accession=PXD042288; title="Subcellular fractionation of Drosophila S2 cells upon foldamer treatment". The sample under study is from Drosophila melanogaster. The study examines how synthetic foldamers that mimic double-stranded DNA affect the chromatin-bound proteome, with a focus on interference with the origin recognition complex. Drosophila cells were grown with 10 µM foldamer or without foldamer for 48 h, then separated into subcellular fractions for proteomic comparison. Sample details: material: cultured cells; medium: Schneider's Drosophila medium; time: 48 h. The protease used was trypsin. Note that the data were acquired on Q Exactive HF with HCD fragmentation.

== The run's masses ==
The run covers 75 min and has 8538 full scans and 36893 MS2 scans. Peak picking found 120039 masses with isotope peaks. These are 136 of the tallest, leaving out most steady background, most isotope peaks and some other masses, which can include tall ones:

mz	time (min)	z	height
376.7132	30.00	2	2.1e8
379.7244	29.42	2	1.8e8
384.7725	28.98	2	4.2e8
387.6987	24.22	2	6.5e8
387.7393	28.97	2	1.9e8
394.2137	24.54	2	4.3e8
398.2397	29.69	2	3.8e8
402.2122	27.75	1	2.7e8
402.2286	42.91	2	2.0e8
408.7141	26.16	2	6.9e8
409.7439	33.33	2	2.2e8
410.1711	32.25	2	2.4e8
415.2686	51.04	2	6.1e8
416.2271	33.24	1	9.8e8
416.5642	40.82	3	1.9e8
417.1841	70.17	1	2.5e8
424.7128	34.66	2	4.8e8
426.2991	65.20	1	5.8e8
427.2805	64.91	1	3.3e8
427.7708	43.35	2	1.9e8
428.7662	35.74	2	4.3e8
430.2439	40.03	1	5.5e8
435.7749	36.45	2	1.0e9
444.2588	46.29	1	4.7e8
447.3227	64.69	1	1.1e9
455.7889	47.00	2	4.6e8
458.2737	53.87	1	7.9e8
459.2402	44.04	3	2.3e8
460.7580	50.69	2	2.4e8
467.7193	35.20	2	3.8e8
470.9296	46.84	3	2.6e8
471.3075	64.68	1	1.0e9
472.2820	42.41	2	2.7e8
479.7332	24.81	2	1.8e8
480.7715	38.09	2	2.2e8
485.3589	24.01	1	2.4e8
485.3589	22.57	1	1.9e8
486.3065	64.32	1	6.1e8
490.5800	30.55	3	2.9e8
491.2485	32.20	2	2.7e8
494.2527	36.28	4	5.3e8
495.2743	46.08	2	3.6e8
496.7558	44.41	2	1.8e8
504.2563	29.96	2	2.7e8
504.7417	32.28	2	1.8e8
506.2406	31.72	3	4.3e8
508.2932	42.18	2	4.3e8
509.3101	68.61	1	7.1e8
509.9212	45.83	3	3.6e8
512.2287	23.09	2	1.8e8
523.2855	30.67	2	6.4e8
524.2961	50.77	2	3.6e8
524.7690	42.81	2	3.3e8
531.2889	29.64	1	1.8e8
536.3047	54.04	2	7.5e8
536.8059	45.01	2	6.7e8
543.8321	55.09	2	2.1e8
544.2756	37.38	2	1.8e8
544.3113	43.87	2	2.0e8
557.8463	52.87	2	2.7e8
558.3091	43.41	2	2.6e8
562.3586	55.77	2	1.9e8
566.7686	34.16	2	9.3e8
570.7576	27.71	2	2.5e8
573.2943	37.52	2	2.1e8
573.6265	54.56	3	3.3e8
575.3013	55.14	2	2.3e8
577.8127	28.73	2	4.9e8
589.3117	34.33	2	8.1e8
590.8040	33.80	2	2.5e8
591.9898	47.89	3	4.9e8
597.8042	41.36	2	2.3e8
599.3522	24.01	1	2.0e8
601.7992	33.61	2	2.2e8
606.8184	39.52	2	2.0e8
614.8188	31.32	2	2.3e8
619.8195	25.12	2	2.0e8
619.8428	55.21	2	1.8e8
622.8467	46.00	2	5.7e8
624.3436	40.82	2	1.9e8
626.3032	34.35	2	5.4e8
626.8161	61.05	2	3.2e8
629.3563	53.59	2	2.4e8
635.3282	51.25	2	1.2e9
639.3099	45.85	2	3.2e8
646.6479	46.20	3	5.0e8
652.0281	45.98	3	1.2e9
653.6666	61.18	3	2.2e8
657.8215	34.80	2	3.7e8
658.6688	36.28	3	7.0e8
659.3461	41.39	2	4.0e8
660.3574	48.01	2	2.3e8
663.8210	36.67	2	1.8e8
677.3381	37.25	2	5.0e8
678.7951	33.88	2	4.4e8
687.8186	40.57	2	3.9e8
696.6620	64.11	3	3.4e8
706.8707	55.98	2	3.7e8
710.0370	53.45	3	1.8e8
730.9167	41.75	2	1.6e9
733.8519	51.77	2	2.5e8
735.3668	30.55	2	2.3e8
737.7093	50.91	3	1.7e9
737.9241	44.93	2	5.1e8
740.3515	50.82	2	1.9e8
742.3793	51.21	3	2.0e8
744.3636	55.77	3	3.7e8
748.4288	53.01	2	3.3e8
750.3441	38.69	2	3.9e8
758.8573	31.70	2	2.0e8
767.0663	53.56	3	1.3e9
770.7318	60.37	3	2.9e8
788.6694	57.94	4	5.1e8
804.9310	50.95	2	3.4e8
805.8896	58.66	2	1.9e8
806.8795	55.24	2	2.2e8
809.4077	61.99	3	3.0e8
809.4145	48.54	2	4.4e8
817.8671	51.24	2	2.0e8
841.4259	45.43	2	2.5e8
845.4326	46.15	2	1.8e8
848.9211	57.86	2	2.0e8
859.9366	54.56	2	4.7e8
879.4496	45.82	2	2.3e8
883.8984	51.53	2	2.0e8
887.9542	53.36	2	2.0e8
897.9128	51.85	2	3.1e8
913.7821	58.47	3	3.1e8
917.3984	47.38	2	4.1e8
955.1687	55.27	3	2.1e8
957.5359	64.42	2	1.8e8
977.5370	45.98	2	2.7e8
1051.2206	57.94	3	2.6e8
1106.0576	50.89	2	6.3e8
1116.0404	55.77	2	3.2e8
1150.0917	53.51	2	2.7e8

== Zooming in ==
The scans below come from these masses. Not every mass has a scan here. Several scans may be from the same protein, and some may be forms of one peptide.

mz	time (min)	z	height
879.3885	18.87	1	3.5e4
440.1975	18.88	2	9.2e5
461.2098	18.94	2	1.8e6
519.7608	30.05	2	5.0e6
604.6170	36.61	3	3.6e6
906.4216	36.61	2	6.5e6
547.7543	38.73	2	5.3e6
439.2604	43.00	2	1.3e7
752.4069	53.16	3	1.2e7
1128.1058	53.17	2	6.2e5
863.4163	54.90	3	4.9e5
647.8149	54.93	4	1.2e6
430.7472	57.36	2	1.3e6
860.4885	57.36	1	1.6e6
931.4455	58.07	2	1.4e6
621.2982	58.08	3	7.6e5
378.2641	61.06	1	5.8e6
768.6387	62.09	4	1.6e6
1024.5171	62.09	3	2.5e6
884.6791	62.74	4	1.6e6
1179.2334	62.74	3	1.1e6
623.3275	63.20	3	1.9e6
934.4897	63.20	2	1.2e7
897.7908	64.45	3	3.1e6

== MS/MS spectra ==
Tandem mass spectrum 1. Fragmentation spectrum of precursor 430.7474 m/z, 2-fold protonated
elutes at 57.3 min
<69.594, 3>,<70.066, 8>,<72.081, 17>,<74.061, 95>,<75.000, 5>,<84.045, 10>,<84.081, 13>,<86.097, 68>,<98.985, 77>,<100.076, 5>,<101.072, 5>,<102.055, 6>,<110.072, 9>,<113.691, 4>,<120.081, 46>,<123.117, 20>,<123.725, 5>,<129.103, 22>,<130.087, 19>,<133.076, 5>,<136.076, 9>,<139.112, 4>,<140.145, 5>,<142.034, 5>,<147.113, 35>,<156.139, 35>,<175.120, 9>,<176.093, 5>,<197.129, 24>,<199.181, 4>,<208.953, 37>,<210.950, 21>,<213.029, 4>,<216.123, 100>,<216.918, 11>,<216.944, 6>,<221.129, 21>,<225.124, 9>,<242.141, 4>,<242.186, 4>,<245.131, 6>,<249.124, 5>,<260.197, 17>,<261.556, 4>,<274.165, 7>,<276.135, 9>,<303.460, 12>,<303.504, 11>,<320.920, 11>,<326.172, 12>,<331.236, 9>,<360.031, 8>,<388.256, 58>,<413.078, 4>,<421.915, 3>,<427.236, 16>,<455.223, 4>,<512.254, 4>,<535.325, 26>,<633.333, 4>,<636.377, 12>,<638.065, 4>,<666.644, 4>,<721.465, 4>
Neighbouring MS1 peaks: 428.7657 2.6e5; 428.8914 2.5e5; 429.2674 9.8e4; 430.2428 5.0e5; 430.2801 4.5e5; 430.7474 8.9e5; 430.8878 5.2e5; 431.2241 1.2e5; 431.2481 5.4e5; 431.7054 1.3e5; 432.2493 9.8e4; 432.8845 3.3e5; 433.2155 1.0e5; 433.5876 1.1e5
Fragment assignments: 147.113 (y(1)), 260.197 (y(2)), 331.236 (y(3)), 388.256 (y(4)), 535.325 (y(5)), 636.377 (y(6)), 225.124 (b(2)), 326.172 (b(3)), 129.103 (y(1)-H2O), 130.087 (y(1)-NH3), 242.186 (y(2)-H2O), 512.254 (b(5)-H2O), 84.045 (a(1)), 197.129 (a(2)), 276.135 (int. FGA), 74.061 (imm(T)), 84.081 (imm(K-NH3)), 86.097 (imm(L/I)), 101.072 (imm(Q)), 120.081 (imm(F))
Candidate: [-17.0265]-QLTFGALK, near certain
Protein: Fatty acid synthase (FASN1, B7Z001)

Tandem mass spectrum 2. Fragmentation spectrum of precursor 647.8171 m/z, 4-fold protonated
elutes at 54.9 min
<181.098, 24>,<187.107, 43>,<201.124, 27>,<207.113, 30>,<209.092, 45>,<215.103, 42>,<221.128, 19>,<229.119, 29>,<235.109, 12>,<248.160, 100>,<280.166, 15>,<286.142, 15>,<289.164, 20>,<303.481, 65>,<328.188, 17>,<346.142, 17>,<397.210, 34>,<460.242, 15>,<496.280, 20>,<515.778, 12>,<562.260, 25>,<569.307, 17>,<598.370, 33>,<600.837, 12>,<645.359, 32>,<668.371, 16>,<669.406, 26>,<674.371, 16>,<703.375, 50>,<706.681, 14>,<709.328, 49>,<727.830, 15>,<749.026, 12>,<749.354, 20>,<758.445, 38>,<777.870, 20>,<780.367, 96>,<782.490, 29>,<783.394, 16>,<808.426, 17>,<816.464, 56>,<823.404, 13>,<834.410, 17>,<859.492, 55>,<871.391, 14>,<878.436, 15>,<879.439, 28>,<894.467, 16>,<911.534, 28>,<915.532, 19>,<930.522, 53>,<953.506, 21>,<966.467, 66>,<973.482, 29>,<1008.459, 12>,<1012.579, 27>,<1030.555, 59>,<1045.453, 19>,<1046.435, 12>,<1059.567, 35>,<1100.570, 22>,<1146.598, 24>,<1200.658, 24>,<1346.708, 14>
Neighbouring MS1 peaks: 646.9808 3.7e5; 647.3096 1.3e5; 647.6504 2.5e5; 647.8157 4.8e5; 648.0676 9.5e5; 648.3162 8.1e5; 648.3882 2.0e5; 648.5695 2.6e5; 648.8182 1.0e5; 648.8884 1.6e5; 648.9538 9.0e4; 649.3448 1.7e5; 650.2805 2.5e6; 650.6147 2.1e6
Fragment assignments: 248.160 (y(2)), 460.242 (y(4)), 703.375 (y(6)), 816.464 (y(7)), 915.532 (y(8)), 1030.555 (y(9)), 515.778 (y(9) 2+), 1200.658 (y(11)), 600.837 (y(11) 2+), 674.371 (y(12) 2+), 209.092 (b(2)-H2O), 286.142 (int. GID), 328.188 (int. IDV)
Candidate: EPVEQNC[+58.0055]HFVFGIDVLSRPDTK, very likely
Protein: Fatty acid synthase (FASN1, B7Z001)
Likely interfering peptide: FSEATLDEIIR (2+), giving 235.109 (b(2)), 645.359 (y(5)), 758.445 (y(6)), 859.492 (y(7)), 1059.567 (y(9)), 1146.598 (y(10))

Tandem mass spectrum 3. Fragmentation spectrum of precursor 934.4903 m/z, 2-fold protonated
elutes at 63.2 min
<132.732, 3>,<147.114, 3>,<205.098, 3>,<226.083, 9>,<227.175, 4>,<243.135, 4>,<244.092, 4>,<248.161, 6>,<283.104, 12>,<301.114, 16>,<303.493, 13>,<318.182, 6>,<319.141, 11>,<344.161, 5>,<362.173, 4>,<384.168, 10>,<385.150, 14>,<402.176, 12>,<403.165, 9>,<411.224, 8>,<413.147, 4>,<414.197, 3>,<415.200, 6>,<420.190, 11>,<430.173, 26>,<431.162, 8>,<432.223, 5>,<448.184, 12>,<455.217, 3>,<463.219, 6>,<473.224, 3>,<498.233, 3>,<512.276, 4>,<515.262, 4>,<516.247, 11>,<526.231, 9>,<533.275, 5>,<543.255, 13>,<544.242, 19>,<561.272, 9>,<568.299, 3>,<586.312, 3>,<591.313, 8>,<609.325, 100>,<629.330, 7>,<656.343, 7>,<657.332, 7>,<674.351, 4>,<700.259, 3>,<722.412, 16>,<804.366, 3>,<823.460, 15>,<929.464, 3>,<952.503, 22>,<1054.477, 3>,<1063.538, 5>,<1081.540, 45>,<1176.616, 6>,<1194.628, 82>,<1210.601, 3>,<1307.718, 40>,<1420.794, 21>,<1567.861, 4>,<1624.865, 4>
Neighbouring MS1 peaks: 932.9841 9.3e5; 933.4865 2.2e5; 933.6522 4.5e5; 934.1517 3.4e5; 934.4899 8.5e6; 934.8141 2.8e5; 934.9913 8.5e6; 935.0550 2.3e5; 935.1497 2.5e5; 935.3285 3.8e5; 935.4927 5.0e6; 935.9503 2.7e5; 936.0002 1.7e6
Fragment assignments: 147.114 (y(1)), 248.161 (y(2)), 411.224 (y(3)), 512.276 (y(4)), 609.325 (y(5)), 722.412 (y(6)), 823.460 (y(7)), 952.503 (y(8)), 1081.540 (y(9)), 1194.628 (y(10)), 1307.718 (y(11)), 1420.794 (y(12)), 1567.861 (y(13)), 1624.865 (y(14)), 244.092 (b(2)), 301.114 (b(3)), 448.184 (b(4)), 561.272 (b(5)), 674.351 (b(6)), 591.313 (y(5)-H2O), 1063.538 (y(9)-H2O), 1176.616 (y(10)-H2O), 226.083 (b(2)-H2O), 283.104 (b(3)-H2O), 430.173 (b(4)-H2O), 431.162 (b(4)-NH3), 543.255 (b(5)-H2O), 544.242 (b(5)-NH3), 656.343 (b(6)-H2O), 657.332 (b(6)-NH3), 420.190 (a(4)), 533.275 (a(5)), 205.098 (int. GF), 227.175 (int. LI), 243.135 (int. LE), 318.182 (int. GFL), 319.141 (int. NGF), 344.161 (int. PTY-H2O), 362.173 (int. PTY), 432.223 (int. NGFL), 463.219 (int. PTYT), 473.224 (int. LEET)
Candidate: ENGFLILEETLPTYTK, near certain
Protein: Fatty acid synthase (FASN1, B7Z001)

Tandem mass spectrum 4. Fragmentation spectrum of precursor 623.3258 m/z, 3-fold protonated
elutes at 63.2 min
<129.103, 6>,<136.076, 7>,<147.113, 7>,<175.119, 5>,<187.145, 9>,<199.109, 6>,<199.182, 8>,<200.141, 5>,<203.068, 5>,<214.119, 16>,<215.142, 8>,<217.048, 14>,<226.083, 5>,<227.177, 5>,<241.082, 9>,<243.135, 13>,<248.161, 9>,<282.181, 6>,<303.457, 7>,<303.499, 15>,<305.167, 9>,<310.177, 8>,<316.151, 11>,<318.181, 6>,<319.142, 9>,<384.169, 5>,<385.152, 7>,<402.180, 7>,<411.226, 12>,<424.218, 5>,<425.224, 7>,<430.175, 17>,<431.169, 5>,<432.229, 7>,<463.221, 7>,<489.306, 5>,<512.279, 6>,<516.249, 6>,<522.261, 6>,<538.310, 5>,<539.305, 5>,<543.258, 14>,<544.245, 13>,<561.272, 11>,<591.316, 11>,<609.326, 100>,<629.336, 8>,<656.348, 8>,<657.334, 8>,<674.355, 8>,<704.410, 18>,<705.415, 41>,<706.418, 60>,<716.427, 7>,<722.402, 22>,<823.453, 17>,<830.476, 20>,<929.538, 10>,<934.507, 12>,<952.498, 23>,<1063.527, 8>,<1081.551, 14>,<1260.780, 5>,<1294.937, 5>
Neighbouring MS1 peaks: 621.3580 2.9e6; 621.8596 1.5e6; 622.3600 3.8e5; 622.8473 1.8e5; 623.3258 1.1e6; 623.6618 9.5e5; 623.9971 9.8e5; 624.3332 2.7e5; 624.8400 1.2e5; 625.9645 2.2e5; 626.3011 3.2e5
The same neutral mass as scan 3, in a different charge state and at about the same time. The peaks in common include that scan's y(2), y(3), y(4), y(5), y(6), y(7), y(8) and y(9).
Fragment assignments: 147.113 (y(1)), 248.161 (y(2)), 411.226 (y(3)), 512.279 (y(4)), 609.326 (y(5)), 305.167 (y(5) 2+), 722.402 (y(6)), 823.453 (y(7)), 952.498 (y(8)), 1081.551 (y(9)), 561.272 (b(5)), 674.355 (b(6)), 129.103 (y(1)-H2O), 591.316 (y(5)-H2O), 704.410 (y(6)-H2O), 1063.527 (y(9)-H2O), 226.083 (b(2)-H2O), 430.175 (b(4)-H2O), 543.258 (b(5)-H2O), 544.245 (b(5)-NH3), 656.348 (b(6)-H2O), 657.334 (b(6)-NH3), 187.145 (int. TL-CO), 199.109 (int. PT), 199.182 (int. LI-CO), 215.142 (int. TL), 227.177 (int. LI), 243.135 (int. LE), 318.181 (int. GFL), 319.142 (int. NGF), 463.221 (int. PTYT), 136.076 (imm(Y))
Candidate: ENGFLILEETLPTYTK, near certain
Protein: Fatty acid synthase (FASN1, B7Z001)

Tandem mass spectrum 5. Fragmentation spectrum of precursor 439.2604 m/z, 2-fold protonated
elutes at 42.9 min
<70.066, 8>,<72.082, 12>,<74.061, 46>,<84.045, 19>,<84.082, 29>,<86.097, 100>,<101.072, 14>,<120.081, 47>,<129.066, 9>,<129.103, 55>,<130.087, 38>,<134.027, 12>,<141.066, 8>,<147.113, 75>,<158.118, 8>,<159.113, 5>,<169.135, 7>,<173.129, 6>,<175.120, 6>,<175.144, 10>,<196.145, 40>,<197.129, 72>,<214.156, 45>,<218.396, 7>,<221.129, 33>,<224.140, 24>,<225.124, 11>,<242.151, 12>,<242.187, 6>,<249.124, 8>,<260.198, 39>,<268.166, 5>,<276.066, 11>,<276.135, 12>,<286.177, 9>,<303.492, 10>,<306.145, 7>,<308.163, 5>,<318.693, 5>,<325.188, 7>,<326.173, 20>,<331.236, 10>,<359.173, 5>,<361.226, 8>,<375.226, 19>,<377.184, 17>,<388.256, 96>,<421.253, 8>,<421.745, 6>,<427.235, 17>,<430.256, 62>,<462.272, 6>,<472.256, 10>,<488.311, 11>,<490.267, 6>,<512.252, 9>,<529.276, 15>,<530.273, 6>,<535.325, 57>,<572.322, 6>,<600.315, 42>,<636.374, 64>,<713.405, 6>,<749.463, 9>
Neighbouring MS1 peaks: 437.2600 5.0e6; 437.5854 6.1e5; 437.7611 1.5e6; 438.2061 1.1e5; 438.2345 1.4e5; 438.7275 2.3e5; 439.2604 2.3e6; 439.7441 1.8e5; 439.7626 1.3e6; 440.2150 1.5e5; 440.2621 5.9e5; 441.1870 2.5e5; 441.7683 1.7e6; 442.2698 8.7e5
Against scan 1, this peptide measures about 17.03 Da heavier. The peaks in common include that scan's y(1), y(2), y(3), y(4), y(5) and y(6). Shifted by that mass: scan 1's b(2) to 242.151.
Fragment assignments: 147.113 (y(1)), 260.198 (y(2)), 331.236 (y(3)), 388.256 (y(4)), 535.325 (y(5)), 268.166 (y(5) 2+), 636.374 (y(6)), 318.693 (y(6) 2+), 749.463 (y(7)), 242.151 (b(2)), 490.267 (b(4)), 129.103 (y(1)-H2O), 130.087 (y(1)-NH3), 242.187 (y(2)-H2O), 224.140 (b(2)-H2O), 225.124 (b(2)-NH3), 325.188 (b(3)-H2O), 326.173 (b(3)-NH3), 472.256 (b(4)-H2O), 529.276 (b(5)-H2O), 600.315 (b(6)-H2O), 713.405 (b(7)-H2O), 101.072 (a(1)), 214.156 (a(2)), 462.272 (a(4)), 430.256 (precursor-H2O 2+), 129.066 (int. GA), 221.129 (int. TF-CO), 249.124 (int. TF), 276.135 (int. FGA), 306.145 (int. TFG), 377.184 (int. TFGA), 74.061 (imm(T)), 84.045 (imm(Q-NH3)), 84.082 (imm(K-NH3)), 86.097 (imm(L/I)), 120.081 (imm(F))
Candidate: QLTFGALK, near certain
Protein: Fatty acid synthase (FASN1, B7Z001)

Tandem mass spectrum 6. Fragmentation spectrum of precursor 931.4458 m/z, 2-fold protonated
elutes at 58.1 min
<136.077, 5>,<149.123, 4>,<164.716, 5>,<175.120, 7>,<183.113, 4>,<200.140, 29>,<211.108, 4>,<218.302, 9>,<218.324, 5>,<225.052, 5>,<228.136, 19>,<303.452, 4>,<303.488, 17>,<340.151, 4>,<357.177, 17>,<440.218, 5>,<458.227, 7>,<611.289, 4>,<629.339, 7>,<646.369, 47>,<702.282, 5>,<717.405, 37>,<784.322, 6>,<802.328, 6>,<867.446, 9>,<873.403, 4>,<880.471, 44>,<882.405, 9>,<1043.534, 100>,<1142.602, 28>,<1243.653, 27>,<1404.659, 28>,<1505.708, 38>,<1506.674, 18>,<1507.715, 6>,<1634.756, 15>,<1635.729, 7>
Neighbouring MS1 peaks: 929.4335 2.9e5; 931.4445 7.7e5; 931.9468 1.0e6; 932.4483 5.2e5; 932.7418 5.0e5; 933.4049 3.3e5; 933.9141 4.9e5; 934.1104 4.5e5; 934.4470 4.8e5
Fragment assignments: 175.120 (y(1)), 646.369 (y(5)), 717.405 (y(6)), 880.471 (y(7)), 1043.534 (y(8)), 1142.602 (y(9)), 1243.653 (y(10)), 1404.659 (y(11)), 1505.708 (y(12)), 1634.756 (y(13)), 228.136 (b(2)), 357.177 (b(3)), 458.227 (b(4)), 629.339 (y(5)-NH3), 211.108 (b(2)-NH3), 340.151 (b(3)-NH3), 440.218 (b(4)-H2O), 702.282 (b(6)-H2O), 802.328 (b(7)-NH3), 200.140 (a(2)), 136.077 (imm(Y))
Candidate: NLETC[+58.0055]TVYYAPINFR, very likely
Protein: Fatty acid synthase (FASN1, B7Z001)

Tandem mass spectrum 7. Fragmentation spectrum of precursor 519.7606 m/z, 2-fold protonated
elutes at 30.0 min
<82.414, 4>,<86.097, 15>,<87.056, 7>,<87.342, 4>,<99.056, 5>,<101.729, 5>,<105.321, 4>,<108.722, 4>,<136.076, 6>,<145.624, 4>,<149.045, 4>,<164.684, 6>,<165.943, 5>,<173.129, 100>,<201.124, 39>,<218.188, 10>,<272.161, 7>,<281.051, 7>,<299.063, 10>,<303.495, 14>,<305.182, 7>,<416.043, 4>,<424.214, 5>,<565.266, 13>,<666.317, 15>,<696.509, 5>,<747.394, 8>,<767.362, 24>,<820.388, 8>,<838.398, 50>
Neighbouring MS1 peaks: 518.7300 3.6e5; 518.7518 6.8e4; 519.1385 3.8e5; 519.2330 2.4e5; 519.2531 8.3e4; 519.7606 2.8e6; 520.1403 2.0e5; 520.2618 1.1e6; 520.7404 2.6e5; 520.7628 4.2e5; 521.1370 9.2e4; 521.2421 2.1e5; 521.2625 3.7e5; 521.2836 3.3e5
Fragment assignments: 305.182 (y(3)), 565.266 (y(5)), 666.317 (y(6)), 767.362 (y(7)), 838.398 (y(8)), 201.124 (b(2)), 272.161 (b(3)), 820.388 (y(8)-H2O), 173.129 (a(2)), 86.097 (imm(L/I))
Candidate: SLATTC[+58.0055]VASK, very likely
Protein: Fatty acid synthase (FASN1, B7Z001)

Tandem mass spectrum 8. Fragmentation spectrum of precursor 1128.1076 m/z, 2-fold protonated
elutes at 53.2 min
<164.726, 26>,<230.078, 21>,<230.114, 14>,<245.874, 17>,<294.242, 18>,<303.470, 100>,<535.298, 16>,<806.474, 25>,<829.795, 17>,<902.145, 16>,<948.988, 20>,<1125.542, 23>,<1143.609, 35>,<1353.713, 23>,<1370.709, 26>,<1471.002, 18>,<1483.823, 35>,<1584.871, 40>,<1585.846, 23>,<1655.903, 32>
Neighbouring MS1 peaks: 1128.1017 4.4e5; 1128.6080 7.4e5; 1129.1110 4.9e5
Fragment assignments: 806.474 (y(7)), 1143.609 (y(10)), 1483.823 (y(13)), 1584.871 (y(14)), 1655.903 (y(15)), 1353.713 (y(12)-NH3)
Candidate: LETQQATLQVEHAYVNALVK, very likely
Protein: Fatty acid synthase (FASN1, B7Z001)

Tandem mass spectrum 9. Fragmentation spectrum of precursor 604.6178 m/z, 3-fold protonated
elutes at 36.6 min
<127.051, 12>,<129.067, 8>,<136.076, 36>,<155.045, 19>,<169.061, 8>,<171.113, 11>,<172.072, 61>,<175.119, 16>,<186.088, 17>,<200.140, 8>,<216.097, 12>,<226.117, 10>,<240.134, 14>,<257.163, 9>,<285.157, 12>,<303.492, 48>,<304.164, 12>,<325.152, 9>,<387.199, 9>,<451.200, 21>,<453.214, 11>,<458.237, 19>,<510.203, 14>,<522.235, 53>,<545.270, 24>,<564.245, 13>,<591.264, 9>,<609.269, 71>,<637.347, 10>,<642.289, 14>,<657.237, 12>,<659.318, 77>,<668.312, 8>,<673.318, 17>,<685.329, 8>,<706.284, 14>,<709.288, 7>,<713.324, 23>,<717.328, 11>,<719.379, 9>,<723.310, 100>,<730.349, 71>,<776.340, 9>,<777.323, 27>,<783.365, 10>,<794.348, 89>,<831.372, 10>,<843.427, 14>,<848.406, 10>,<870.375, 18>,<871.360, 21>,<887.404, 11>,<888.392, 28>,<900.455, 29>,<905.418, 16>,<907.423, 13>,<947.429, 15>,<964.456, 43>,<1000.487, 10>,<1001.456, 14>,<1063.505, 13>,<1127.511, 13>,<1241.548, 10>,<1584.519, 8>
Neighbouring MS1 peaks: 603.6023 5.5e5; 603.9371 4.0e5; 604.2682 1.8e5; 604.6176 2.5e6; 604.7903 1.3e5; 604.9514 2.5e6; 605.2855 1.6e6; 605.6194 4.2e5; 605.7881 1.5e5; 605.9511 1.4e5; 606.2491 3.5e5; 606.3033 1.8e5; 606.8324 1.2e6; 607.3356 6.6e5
Fragment assignments: 175.119 (y(1)), 304.164 (y(2)), 451.200 (y(3)), 522.235 (y(4)), 609.269 (y(5)), 723.310 (y(6)), 794.348 (y(7)), 907.423 (y(8)), 964.456 (y(9)), 1127.511 (y(10)), 1241.548 (y(11)), 172.072 (b(2)), 285.157 (b(3)), 685.329 (b(7)), 848.406 (b(8)), 905.418 (b(9)), 387.199 (y(3)-CH4SO), 458.237 (y(4)-CH4SO), 545.270 (y(5)-CH4SO), 591.264 (y(5)-H2O), 659.318 (y(6)-CH4SO), 706.284 (y(6)-NH3), 730.349 (y(7)-CH4SO), 776.340 (y(7)-H2O), 777.323 (y(7)-NH3), 900.455 (y(9)-CH4SO), 947.429 (y(9)-NH3), 155.045 (b(2)-NH3), 325.152 (b(4)-NH3), 453.214 (b(5)-NH3), 668.312 (b(7)-NH3), 831.372 (b(8)-NH3), 887.404 (b(9)-H2O), 888.392 (b(9)-NH3), 1000.487 (b(10)-H2O), 1001.456 (b(10)-NH3), 257.163 (a(3)), 171.113 (int. IG), 186.088 (int. GQ), 216.097 (int. TN), 136.076 (imm(Y))
Candidate: GNIGQTNYGLANSAM[+15.9949]ER, near certain
Protein: Fatty acid synthase (FASN1, B7Z001)

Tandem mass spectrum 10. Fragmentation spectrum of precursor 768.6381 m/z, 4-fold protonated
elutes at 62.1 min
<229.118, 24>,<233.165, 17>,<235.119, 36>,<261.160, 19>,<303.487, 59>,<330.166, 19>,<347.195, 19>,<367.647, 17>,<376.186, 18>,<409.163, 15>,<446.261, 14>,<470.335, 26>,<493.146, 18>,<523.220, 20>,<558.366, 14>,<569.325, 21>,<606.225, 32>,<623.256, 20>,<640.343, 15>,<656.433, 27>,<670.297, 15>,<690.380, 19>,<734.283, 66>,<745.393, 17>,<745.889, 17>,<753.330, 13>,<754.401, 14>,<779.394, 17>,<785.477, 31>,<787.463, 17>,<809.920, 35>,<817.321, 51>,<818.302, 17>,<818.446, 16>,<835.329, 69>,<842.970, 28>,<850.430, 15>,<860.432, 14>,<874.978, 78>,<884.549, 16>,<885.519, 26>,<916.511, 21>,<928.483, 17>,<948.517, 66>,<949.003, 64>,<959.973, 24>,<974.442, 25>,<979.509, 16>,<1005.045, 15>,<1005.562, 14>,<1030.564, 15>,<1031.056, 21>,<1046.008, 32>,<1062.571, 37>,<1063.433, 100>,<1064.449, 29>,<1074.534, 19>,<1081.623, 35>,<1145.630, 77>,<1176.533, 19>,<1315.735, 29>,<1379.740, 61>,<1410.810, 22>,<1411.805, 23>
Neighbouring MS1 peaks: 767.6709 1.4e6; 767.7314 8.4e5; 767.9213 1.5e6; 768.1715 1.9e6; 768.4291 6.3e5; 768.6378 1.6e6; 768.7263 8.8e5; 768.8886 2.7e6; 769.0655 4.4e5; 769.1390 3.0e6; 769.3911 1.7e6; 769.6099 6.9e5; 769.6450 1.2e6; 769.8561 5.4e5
Fragment assignments: 347.195 (y(3)), 446.261 (y(4)), 779.394 (y(7)), 850.430 (y(8)), 1145.630 (y(11)), 1379.740 (y(13)), 690.380 (y(13) 2+), 754.401 (y(14) 2+), 874.978 (y(16) 2+), 948.517 (y(17) 2+), 1005.045 (y(18) 2+), 1062.571 (y(19) 2+), 493.146 (b(4)), 606.225 (b(5)), 734.283 (b(6)), 835.329 (b(7)), 1063.433 (b(9)), 1176.533 (b(10)), 330.166 (y(3)-NH3), 1030.564 (y(10)-H2O), 1081.623 (y(11)-CH4SO), 1315.735 (y(13)-CH4SO), 745.393 (y(14)-H2O 2+), 745.889 (y(14)-NH3 2+), 809.920 (y(15)-NH3 2+), 842.970 (y(16)-CH4SO 2+), 916.511 (y(17)-CH4SO 2+), 817.321 (b(7)-H2O), 818.302 (b(7)-NH3), 229.118 (int. ID), 233.165 (int. LF-CO), 235.119 (int. PH), 261.160 (int. LF), 376.186 (int. DLF)
Candidate: M[+15.9949]PSC[+58.0055]LQTIDLFLQQPHPVVASM[+15.9949]VVAEK, very likely
Protein: Fatty acid synthase (FASN1, B7Z001)

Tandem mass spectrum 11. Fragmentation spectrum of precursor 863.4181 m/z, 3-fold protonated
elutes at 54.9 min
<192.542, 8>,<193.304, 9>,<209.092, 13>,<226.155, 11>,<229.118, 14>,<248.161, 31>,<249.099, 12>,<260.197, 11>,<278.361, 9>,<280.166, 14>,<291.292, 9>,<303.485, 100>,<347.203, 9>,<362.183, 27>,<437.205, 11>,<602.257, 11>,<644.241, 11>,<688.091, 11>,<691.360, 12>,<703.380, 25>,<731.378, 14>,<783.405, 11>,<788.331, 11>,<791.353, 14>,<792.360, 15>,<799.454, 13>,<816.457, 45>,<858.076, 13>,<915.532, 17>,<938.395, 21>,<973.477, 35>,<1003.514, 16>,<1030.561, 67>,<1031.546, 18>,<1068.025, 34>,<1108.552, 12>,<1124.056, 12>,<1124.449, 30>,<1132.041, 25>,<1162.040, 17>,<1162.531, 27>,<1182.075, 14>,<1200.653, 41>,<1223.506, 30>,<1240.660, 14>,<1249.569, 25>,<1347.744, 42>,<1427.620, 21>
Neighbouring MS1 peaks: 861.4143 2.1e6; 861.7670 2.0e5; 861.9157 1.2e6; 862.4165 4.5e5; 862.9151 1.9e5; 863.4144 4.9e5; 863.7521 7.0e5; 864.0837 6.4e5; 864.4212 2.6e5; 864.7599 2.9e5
The same neutral mass as scan 2, in a different charge state and at about the same time. Recurring here: that scan's y(2), y(6), y(7), y(8), y(9) and y(11).
Fragment assignments: 248.161 (y(2)), 703.380 (y(6)), 816.457 (y(7)), 915.532 (y(8)), 1030.561 (y(9)), 1200.653 (y(11)), 1347.744 (y(12)), 1132.041 (y(19) 2+), 209.092 (b(2)-H2O), 437.205 (b(4)-H2O), 1124.449 (b(9)-H2O), 1223.506 (b(10)-H2O), 1427.620 (b(12)-H2O), 1162.040 (b(20)-H2O 2+), 1162.531 (b(20)-NH3 2+), 229.118 (int. VE)
Candidate: EPVEQNC[+58.0055]HFVFGIDVLSRPDTK, very likely
Protein: Fatty acid synthase (FASN1, B7Z001)

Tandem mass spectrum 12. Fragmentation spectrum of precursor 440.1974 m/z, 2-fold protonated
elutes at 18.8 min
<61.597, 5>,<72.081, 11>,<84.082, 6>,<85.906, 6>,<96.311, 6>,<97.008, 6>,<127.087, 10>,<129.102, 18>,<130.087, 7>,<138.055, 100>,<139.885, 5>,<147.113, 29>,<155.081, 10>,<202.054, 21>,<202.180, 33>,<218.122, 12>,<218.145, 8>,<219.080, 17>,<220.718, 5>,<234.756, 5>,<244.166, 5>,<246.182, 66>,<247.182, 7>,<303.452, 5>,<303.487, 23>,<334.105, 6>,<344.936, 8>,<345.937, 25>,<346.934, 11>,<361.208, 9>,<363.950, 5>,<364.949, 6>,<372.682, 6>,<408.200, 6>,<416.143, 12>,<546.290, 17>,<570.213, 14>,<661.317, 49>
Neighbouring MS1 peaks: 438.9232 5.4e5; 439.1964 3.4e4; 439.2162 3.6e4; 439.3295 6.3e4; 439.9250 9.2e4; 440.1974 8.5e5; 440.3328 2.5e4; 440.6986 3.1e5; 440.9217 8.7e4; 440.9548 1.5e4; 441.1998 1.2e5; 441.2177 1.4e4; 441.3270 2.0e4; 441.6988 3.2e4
Fragment assignments: 147.113 (y(1)), 246.182 (y(2)), 361.208 (y(3)), 546.290 (y(6)), 661.317 (y(7)), 219.080 (b(2)), 334.105 (b(3)), 129.102 (y(1)-H2O), 130.087 (y(1)-NH3), 155.081 (b(2)-CH4SO), 570.213 (b(7)-CH4SO), 408.200 (precursor-CH4SO 2+), 72.081 (imm(V)), 84.082 (imm(K-NH3))
Candidate: AM[+15.9949]DGGADVK, near certain
Protein: Fatty acid synthase (FASN1, B7Z001)

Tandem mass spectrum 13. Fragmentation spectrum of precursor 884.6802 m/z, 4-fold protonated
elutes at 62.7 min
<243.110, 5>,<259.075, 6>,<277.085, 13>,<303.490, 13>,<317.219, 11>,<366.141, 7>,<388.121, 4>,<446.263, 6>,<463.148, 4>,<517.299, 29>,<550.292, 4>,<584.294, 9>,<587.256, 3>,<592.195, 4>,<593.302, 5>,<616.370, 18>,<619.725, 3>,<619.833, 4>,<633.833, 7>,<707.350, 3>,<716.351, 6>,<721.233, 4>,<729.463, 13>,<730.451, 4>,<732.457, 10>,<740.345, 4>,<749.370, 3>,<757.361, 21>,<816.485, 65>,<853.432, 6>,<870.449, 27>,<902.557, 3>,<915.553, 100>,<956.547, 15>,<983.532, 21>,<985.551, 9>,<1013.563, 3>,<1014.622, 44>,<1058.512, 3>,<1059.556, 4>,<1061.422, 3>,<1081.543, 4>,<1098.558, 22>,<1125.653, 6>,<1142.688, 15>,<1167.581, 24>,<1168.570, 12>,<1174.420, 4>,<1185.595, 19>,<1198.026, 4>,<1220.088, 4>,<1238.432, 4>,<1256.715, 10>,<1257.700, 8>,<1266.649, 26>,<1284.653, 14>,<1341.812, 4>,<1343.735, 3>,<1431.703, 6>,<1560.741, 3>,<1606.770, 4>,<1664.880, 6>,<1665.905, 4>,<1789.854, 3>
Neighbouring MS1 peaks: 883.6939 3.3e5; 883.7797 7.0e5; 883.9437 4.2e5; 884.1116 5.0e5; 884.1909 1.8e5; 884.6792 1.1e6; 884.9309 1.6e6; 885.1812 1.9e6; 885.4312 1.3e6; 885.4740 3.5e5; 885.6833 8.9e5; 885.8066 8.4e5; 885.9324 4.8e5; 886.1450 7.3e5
Fragment assignments: 317.219 (y(3)), 446.263 (y(4)), 517.299 (y(5)), 616.370 (y(6)), 729.463 (y(7)), 816.485 (y(8)), 915.553 (y(9)), 1014.622 (y(10)), 1142.688 (y(11)), 1256.715 (y(12)), 587.256 (b(5)), 757.361 (b(7)), 870.449 (b(8)), 983.532 (b(9)), 1098.558 (b(10)), 1185.595 (b(11)), 593.302 (b(11) 2+), 1284.653 (b(12)), 1431.703 (b(13)), 716.351 (b(13) 2+), 1560.741 (b(14)), 1125.653 (y(11)-NH3), 740.345 (b(7)-NH3), 853.432 (b(8)-NH3), 1081.543 (b(10)-NH3), 1167.581 (b(11)-H2O), 1168.570 (b(11)-NH3), 584.294 (b(11)-H2O 2+), 1266.649 (b(12)-H2O), 633.833 (b(12)-H2O 2+), 707.350 (b(13)-H2O 2+), 243.110 (int. QN), 259.075 (int. M[+15.9949]E-H2O), 277.085 (int. M[+15.9949]E), 463.148 (int. M[+15.9949]EGE)
Candidate: NTSFHGILLDSVM[+15.9949]EGEEEM[+15.9949]QNQVVSLVAEGIK, near certain
Protein: Fatty acid synthase (FASN1, B7Z001)

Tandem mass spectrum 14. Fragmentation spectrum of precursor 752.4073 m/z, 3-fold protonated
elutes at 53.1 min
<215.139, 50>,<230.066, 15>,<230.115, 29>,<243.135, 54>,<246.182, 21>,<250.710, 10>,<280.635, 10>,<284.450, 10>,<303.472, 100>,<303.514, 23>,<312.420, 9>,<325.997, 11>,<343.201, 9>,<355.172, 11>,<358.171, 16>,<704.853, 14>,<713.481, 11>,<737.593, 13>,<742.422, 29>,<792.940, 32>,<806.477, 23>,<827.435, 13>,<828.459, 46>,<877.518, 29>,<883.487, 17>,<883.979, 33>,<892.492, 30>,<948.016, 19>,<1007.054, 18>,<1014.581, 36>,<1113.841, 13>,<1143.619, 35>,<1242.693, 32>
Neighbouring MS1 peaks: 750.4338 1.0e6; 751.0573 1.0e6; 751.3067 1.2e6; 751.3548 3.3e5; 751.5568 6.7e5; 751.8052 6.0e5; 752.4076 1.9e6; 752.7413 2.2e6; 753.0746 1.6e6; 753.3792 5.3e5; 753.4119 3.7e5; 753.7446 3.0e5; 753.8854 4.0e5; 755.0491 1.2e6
Fragment assignments: 246.182 (y(2)), 806.477 (y(7)), 877.518 (y(8)), 1014.581 (y(9)), 1143.619 (y(10)), 1242.693 (y(11)), 742.422 (y(13) 2+), 792.940 (y(14) 2+), 828.459 (y(15) 2+), 892.492 (y(16) 2+), 1007.054 (y(18) 2+), 243.135 (b(2)), 883.487 (y(16)-H2O 2+), 883.979 (y(16)-NH3 2+), 948.016 (y(17)-NH3 2+), 215.139 (a(2)), 230.115 (int. TQ), 343.201 (int. TLQ), 358.171 (int. TQQ)
Candidate: LETQQATLQVEHAYVNALVK, near certain
Protein: Fatty acid synthase (FASN1, B7Z001)

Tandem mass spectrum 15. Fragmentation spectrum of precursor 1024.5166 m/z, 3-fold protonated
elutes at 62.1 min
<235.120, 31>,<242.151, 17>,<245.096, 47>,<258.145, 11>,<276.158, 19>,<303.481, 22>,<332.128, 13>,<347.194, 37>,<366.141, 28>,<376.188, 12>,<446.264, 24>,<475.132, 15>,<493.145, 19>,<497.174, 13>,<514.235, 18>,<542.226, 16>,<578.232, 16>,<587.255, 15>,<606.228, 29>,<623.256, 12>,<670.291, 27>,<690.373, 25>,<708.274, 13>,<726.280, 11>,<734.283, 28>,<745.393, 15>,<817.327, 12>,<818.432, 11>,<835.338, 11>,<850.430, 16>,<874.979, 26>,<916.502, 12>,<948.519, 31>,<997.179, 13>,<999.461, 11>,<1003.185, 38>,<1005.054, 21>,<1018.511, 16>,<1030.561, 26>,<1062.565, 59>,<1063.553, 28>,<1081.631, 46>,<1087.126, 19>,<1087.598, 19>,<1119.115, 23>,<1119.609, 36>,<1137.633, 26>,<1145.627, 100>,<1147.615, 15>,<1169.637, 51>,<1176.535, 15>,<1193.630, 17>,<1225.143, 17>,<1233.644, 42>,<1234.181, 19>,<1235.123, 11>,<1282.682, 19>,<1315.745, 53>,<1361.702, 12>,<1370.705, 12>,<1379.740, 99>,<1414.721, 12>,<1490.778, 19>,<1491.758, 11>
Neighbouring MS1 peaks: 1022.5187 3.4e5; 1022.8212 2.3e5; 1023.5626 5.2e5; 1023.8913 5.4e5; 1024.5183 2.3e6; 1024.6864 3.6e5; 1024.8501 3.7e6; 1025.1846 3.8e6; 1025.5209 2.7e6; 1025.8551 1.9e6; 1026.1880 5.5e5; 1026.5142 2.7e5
The same neutral mass as scan 10, in a different charge state and at about the same time. Shared peaks include scan 10's y(8), y(11), y(13), y(13) 2+, y(16) 2+, y(17) 2+, y(18) 2+ and y(19) 2+.
Fragment assignments: 276.158 (y(2)), 347.194 (y(3)), 446.264 (y(4)), 850.430 (y(8)), 1145.627 (y(11)), 1282.682 (y(12)), 1379.740 (y(13)), 690.373 (y(13) 2+), 818.432 (y(15) 2+), 874.979 (y(16) 2+), 948.519 (y(17) 2+), 1005.054 (y(18) 2+), 1062.565 (y(19) 2+), 1119.115 (y(20) 2+), 1169.637 (y(21) 2+), 1233.644 (y(22) 2+), 1370.705 (y(24) 2+), 245.096 (b(2)), 332.128 (b(3)), 493.145 (b(4)), 606.228 (b(5)), 734.283 (b(6)), 835.338 (b(7)), 1176.535 (b(10)), 258.145 (y(2)-H2O), 1030.561 (y(10)-H2O), 1081.631 (y(11)-CH4SO), 1315.745 (y(13)-CH4SO), 1490.778 (y(14)-NH3), 745.393 (y(14)-H2O 2+), 1137.633 (y(21)-CH4SO 2+), 1225.143 (y(22)-NH3 2+), 475.132 (b(4)-H2O), 542.226 (b(5)-CH4SO), 670.291 (b(6)-CH4SO), 817.327 (b(7)-H2O), 578.232 (a(5)), 1003.185 (precursor-CH4SO 3+), 1018.511 (precursor-H2O 3+), 235.120 (int. PH), 242.151 (int. LQ), 376.188 (int. DLF), 587.255 (int. PSC[+58.0055]LQ), 1119.609 (y(20) 2+ iso1)
Candidate: M[+15.9949]PSC[+58.0055]LQTIDLFLQQPHPVVASM[+15.9949]VVAEK, very likely
Protein: Fatty acid synthase (FASN1, B7Z001)

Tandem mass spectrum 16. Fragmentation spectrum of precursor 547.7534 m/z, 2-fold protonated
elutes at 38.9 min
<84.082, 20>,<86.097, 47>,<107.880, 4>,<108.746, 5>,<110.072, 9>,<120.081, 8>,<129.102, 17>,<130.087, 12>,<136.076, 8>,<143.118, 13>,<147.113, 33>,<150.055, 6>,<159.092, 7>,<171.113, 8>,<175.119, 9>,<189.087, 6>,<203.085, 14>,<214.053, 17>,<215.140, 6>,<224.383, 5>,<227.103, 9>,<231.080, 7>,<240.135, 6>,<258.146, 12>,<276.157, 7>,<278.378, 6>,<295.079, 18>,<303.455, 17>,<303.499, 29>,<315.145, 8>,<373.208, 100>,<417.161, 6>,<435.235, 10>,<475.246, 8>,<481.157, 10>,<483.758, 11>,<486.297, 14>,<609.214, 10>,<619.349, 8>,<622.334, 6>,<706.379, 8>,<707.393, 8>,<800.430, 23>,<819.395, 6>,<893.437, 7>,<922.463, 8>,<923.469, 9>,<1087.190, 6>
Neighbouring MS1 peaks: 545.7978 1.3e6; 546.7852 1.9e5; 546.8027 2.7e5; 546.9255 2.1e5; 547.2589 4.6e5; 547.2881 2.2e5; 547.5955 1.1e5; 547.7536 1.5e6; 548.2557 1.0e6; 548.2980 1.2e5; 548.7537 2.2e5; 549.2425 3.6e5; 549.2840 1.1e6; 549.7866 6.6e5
Fragment assignments: 147.113 (y(1)), 276.157 (y(2)), 373.208 (y(3)), 486.297 (y(4)), 800.430 (y(6)), 295.079 (b(2)), 481.157 (b(3)), 609.214 (b(4)), 129.102 (y(1)-H2O), 130.087 (y(1)-NH3), 258.146 (y(2)-H2O), 231.080 (b(2)-CH4SO), 417.161 (b(3)-CH4SO), 227.103 (int. PE), 315.145 (int. WQ), 84.082 (imm(K-NH3)), 86.097 (imm(L/I)), 159.092 (imm(W))
Candidate: M[+15.9949]M[+15.9949]WQIPEK, near certain
Protein: Fatty acid synthase (FASN1, B7Z001)

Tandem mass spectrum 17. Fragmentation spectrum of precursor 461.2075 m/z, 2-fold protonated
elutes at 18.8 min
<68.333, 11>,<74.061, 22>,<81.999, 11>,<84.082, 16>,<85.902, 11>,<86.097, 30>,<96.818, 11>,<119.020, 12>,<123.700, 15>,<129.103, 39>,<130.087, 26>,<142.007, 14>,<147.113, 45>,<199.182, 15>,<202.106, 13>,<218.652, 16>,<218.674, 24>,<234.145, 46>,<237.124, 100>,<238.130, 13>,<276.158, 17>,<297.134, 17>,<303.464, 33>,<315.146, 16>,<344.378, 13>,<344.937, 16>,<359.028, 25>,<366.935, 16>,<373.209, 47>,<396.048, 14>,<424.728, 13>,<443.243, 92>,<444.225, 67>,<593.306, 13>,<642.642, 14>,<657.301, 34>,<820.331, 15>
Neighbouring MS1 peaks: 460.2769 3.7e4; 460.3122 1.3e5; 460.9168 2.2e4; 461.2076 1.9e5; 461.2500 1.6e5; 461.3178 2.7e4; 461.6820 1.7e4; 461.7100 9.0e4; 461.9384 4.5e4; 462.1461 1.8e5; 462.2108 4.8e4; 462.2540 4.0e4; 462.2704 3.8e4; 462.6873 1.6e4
Fragment assignments: 147.113 (y(1)), 276.158 (y(2)), 373.209 (y(3)), 657.301 (y(5)), 129.103 (y(1)-H2O), 130.087 (y(1)-NH3), 593.306 (y(5)-CH4SO), 74.061 (a(1)), 237.124 (a(2)), 84.082 (imm(K-NH3))
Candidate: TYM[+15.9949]HPEK, toss-up
Protein: Fatty acid synthase (FASN1, B7Z001), if the peptide is right

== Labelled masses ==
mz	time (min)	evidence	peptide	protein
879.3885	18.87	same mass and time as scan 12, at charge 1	AM[+15.9949]DGGADVK	FASN1
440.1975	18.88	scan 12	AM[+15.9949]DGGADVK	FASN1
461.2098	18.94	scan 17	TYM[+15.9949]HPEK (uncertain)	FASN1, if the peptide is right
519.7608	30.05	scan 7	SLATTC[+58.0055]VASK	FASN1
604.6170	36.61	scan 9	GNIGQTNYGLANSAM[+15.9949]ER	FASN1
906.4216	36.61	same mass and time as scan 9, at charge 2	GNIGQTNYGLANSAM[+15.9949]ER	FASN1
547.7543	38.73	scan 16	M[+15.9949]M[+15.9949]WQIPEK	FASN1
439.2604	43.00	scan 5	QLTFGALK	FASN1
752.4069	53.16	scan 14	LETQQATLQVEHAYVNALVK	FASN1
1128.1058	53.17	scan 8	LETQQATLQVEHAYVNALVK	FASN1
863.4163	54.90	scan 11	EPVEQNC[+58.0055]HFVFGIDVLSRPDTK	FASN1
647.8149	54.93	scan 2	EPVEQNC[+58.0055]HFVFGIDVLSRPDTK	FASN1
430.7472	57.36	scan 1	[-17.0265]-QLTFGALK	FASN1
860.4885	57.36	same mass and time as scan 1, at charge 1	[-17.0265]-QLTFGALK	FASN1
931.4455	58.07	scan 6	NLETC[+58.0055]TVYYAPINFR	FASN1
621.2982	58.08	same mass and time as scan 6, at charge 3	NLETC[+58.0055]TVYYAPINFR	FASN1
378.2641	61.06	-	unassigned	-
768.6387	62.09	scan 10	M[+15.9949]PSC[+58.0055]LQTIDLFLQQPHPVVASM[+15.9949]VVAEK	FASN1
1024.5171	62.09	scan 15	M[+15.9949]PSC[+58.0055]LQTIDLFLQQPHPVVASM[+15.9949]VVAEK	FASN1
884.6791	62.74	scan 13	NTSFHGILLDSVM[+15.9949]EGEEEM[+15.9949]QNQVVSLVAEGIK	FASN1
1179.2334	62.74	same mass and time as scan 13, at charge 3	NTSFHGILLDSVM[+15.9949]EGEEEM[+15.9949]QNQVVSLVAEGIK	FASN1
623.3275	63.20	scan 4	ENGFLILEETLPTYTK	FASN1
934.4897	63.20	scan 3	ENGFLILEETLPTYTK	FASN1
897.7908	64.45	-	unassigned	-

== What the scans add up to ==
- Scans 1, 2, 3, 4, 5, 6, 7, 8, 9, 10, 11, 12, 13, 14, 15 and 16: 11 peptides of Fatty acid synthase (FASN1, B7Z001). These scans cover residues 1357-1378, 1389-1404, 1547-1566, 1589-1603, 1650-1659, 1661-1668, 1817-1848, 2056-2072, 2117-2143 and 2208-2224 of its 2540 residues. Scan 17 may belong here too.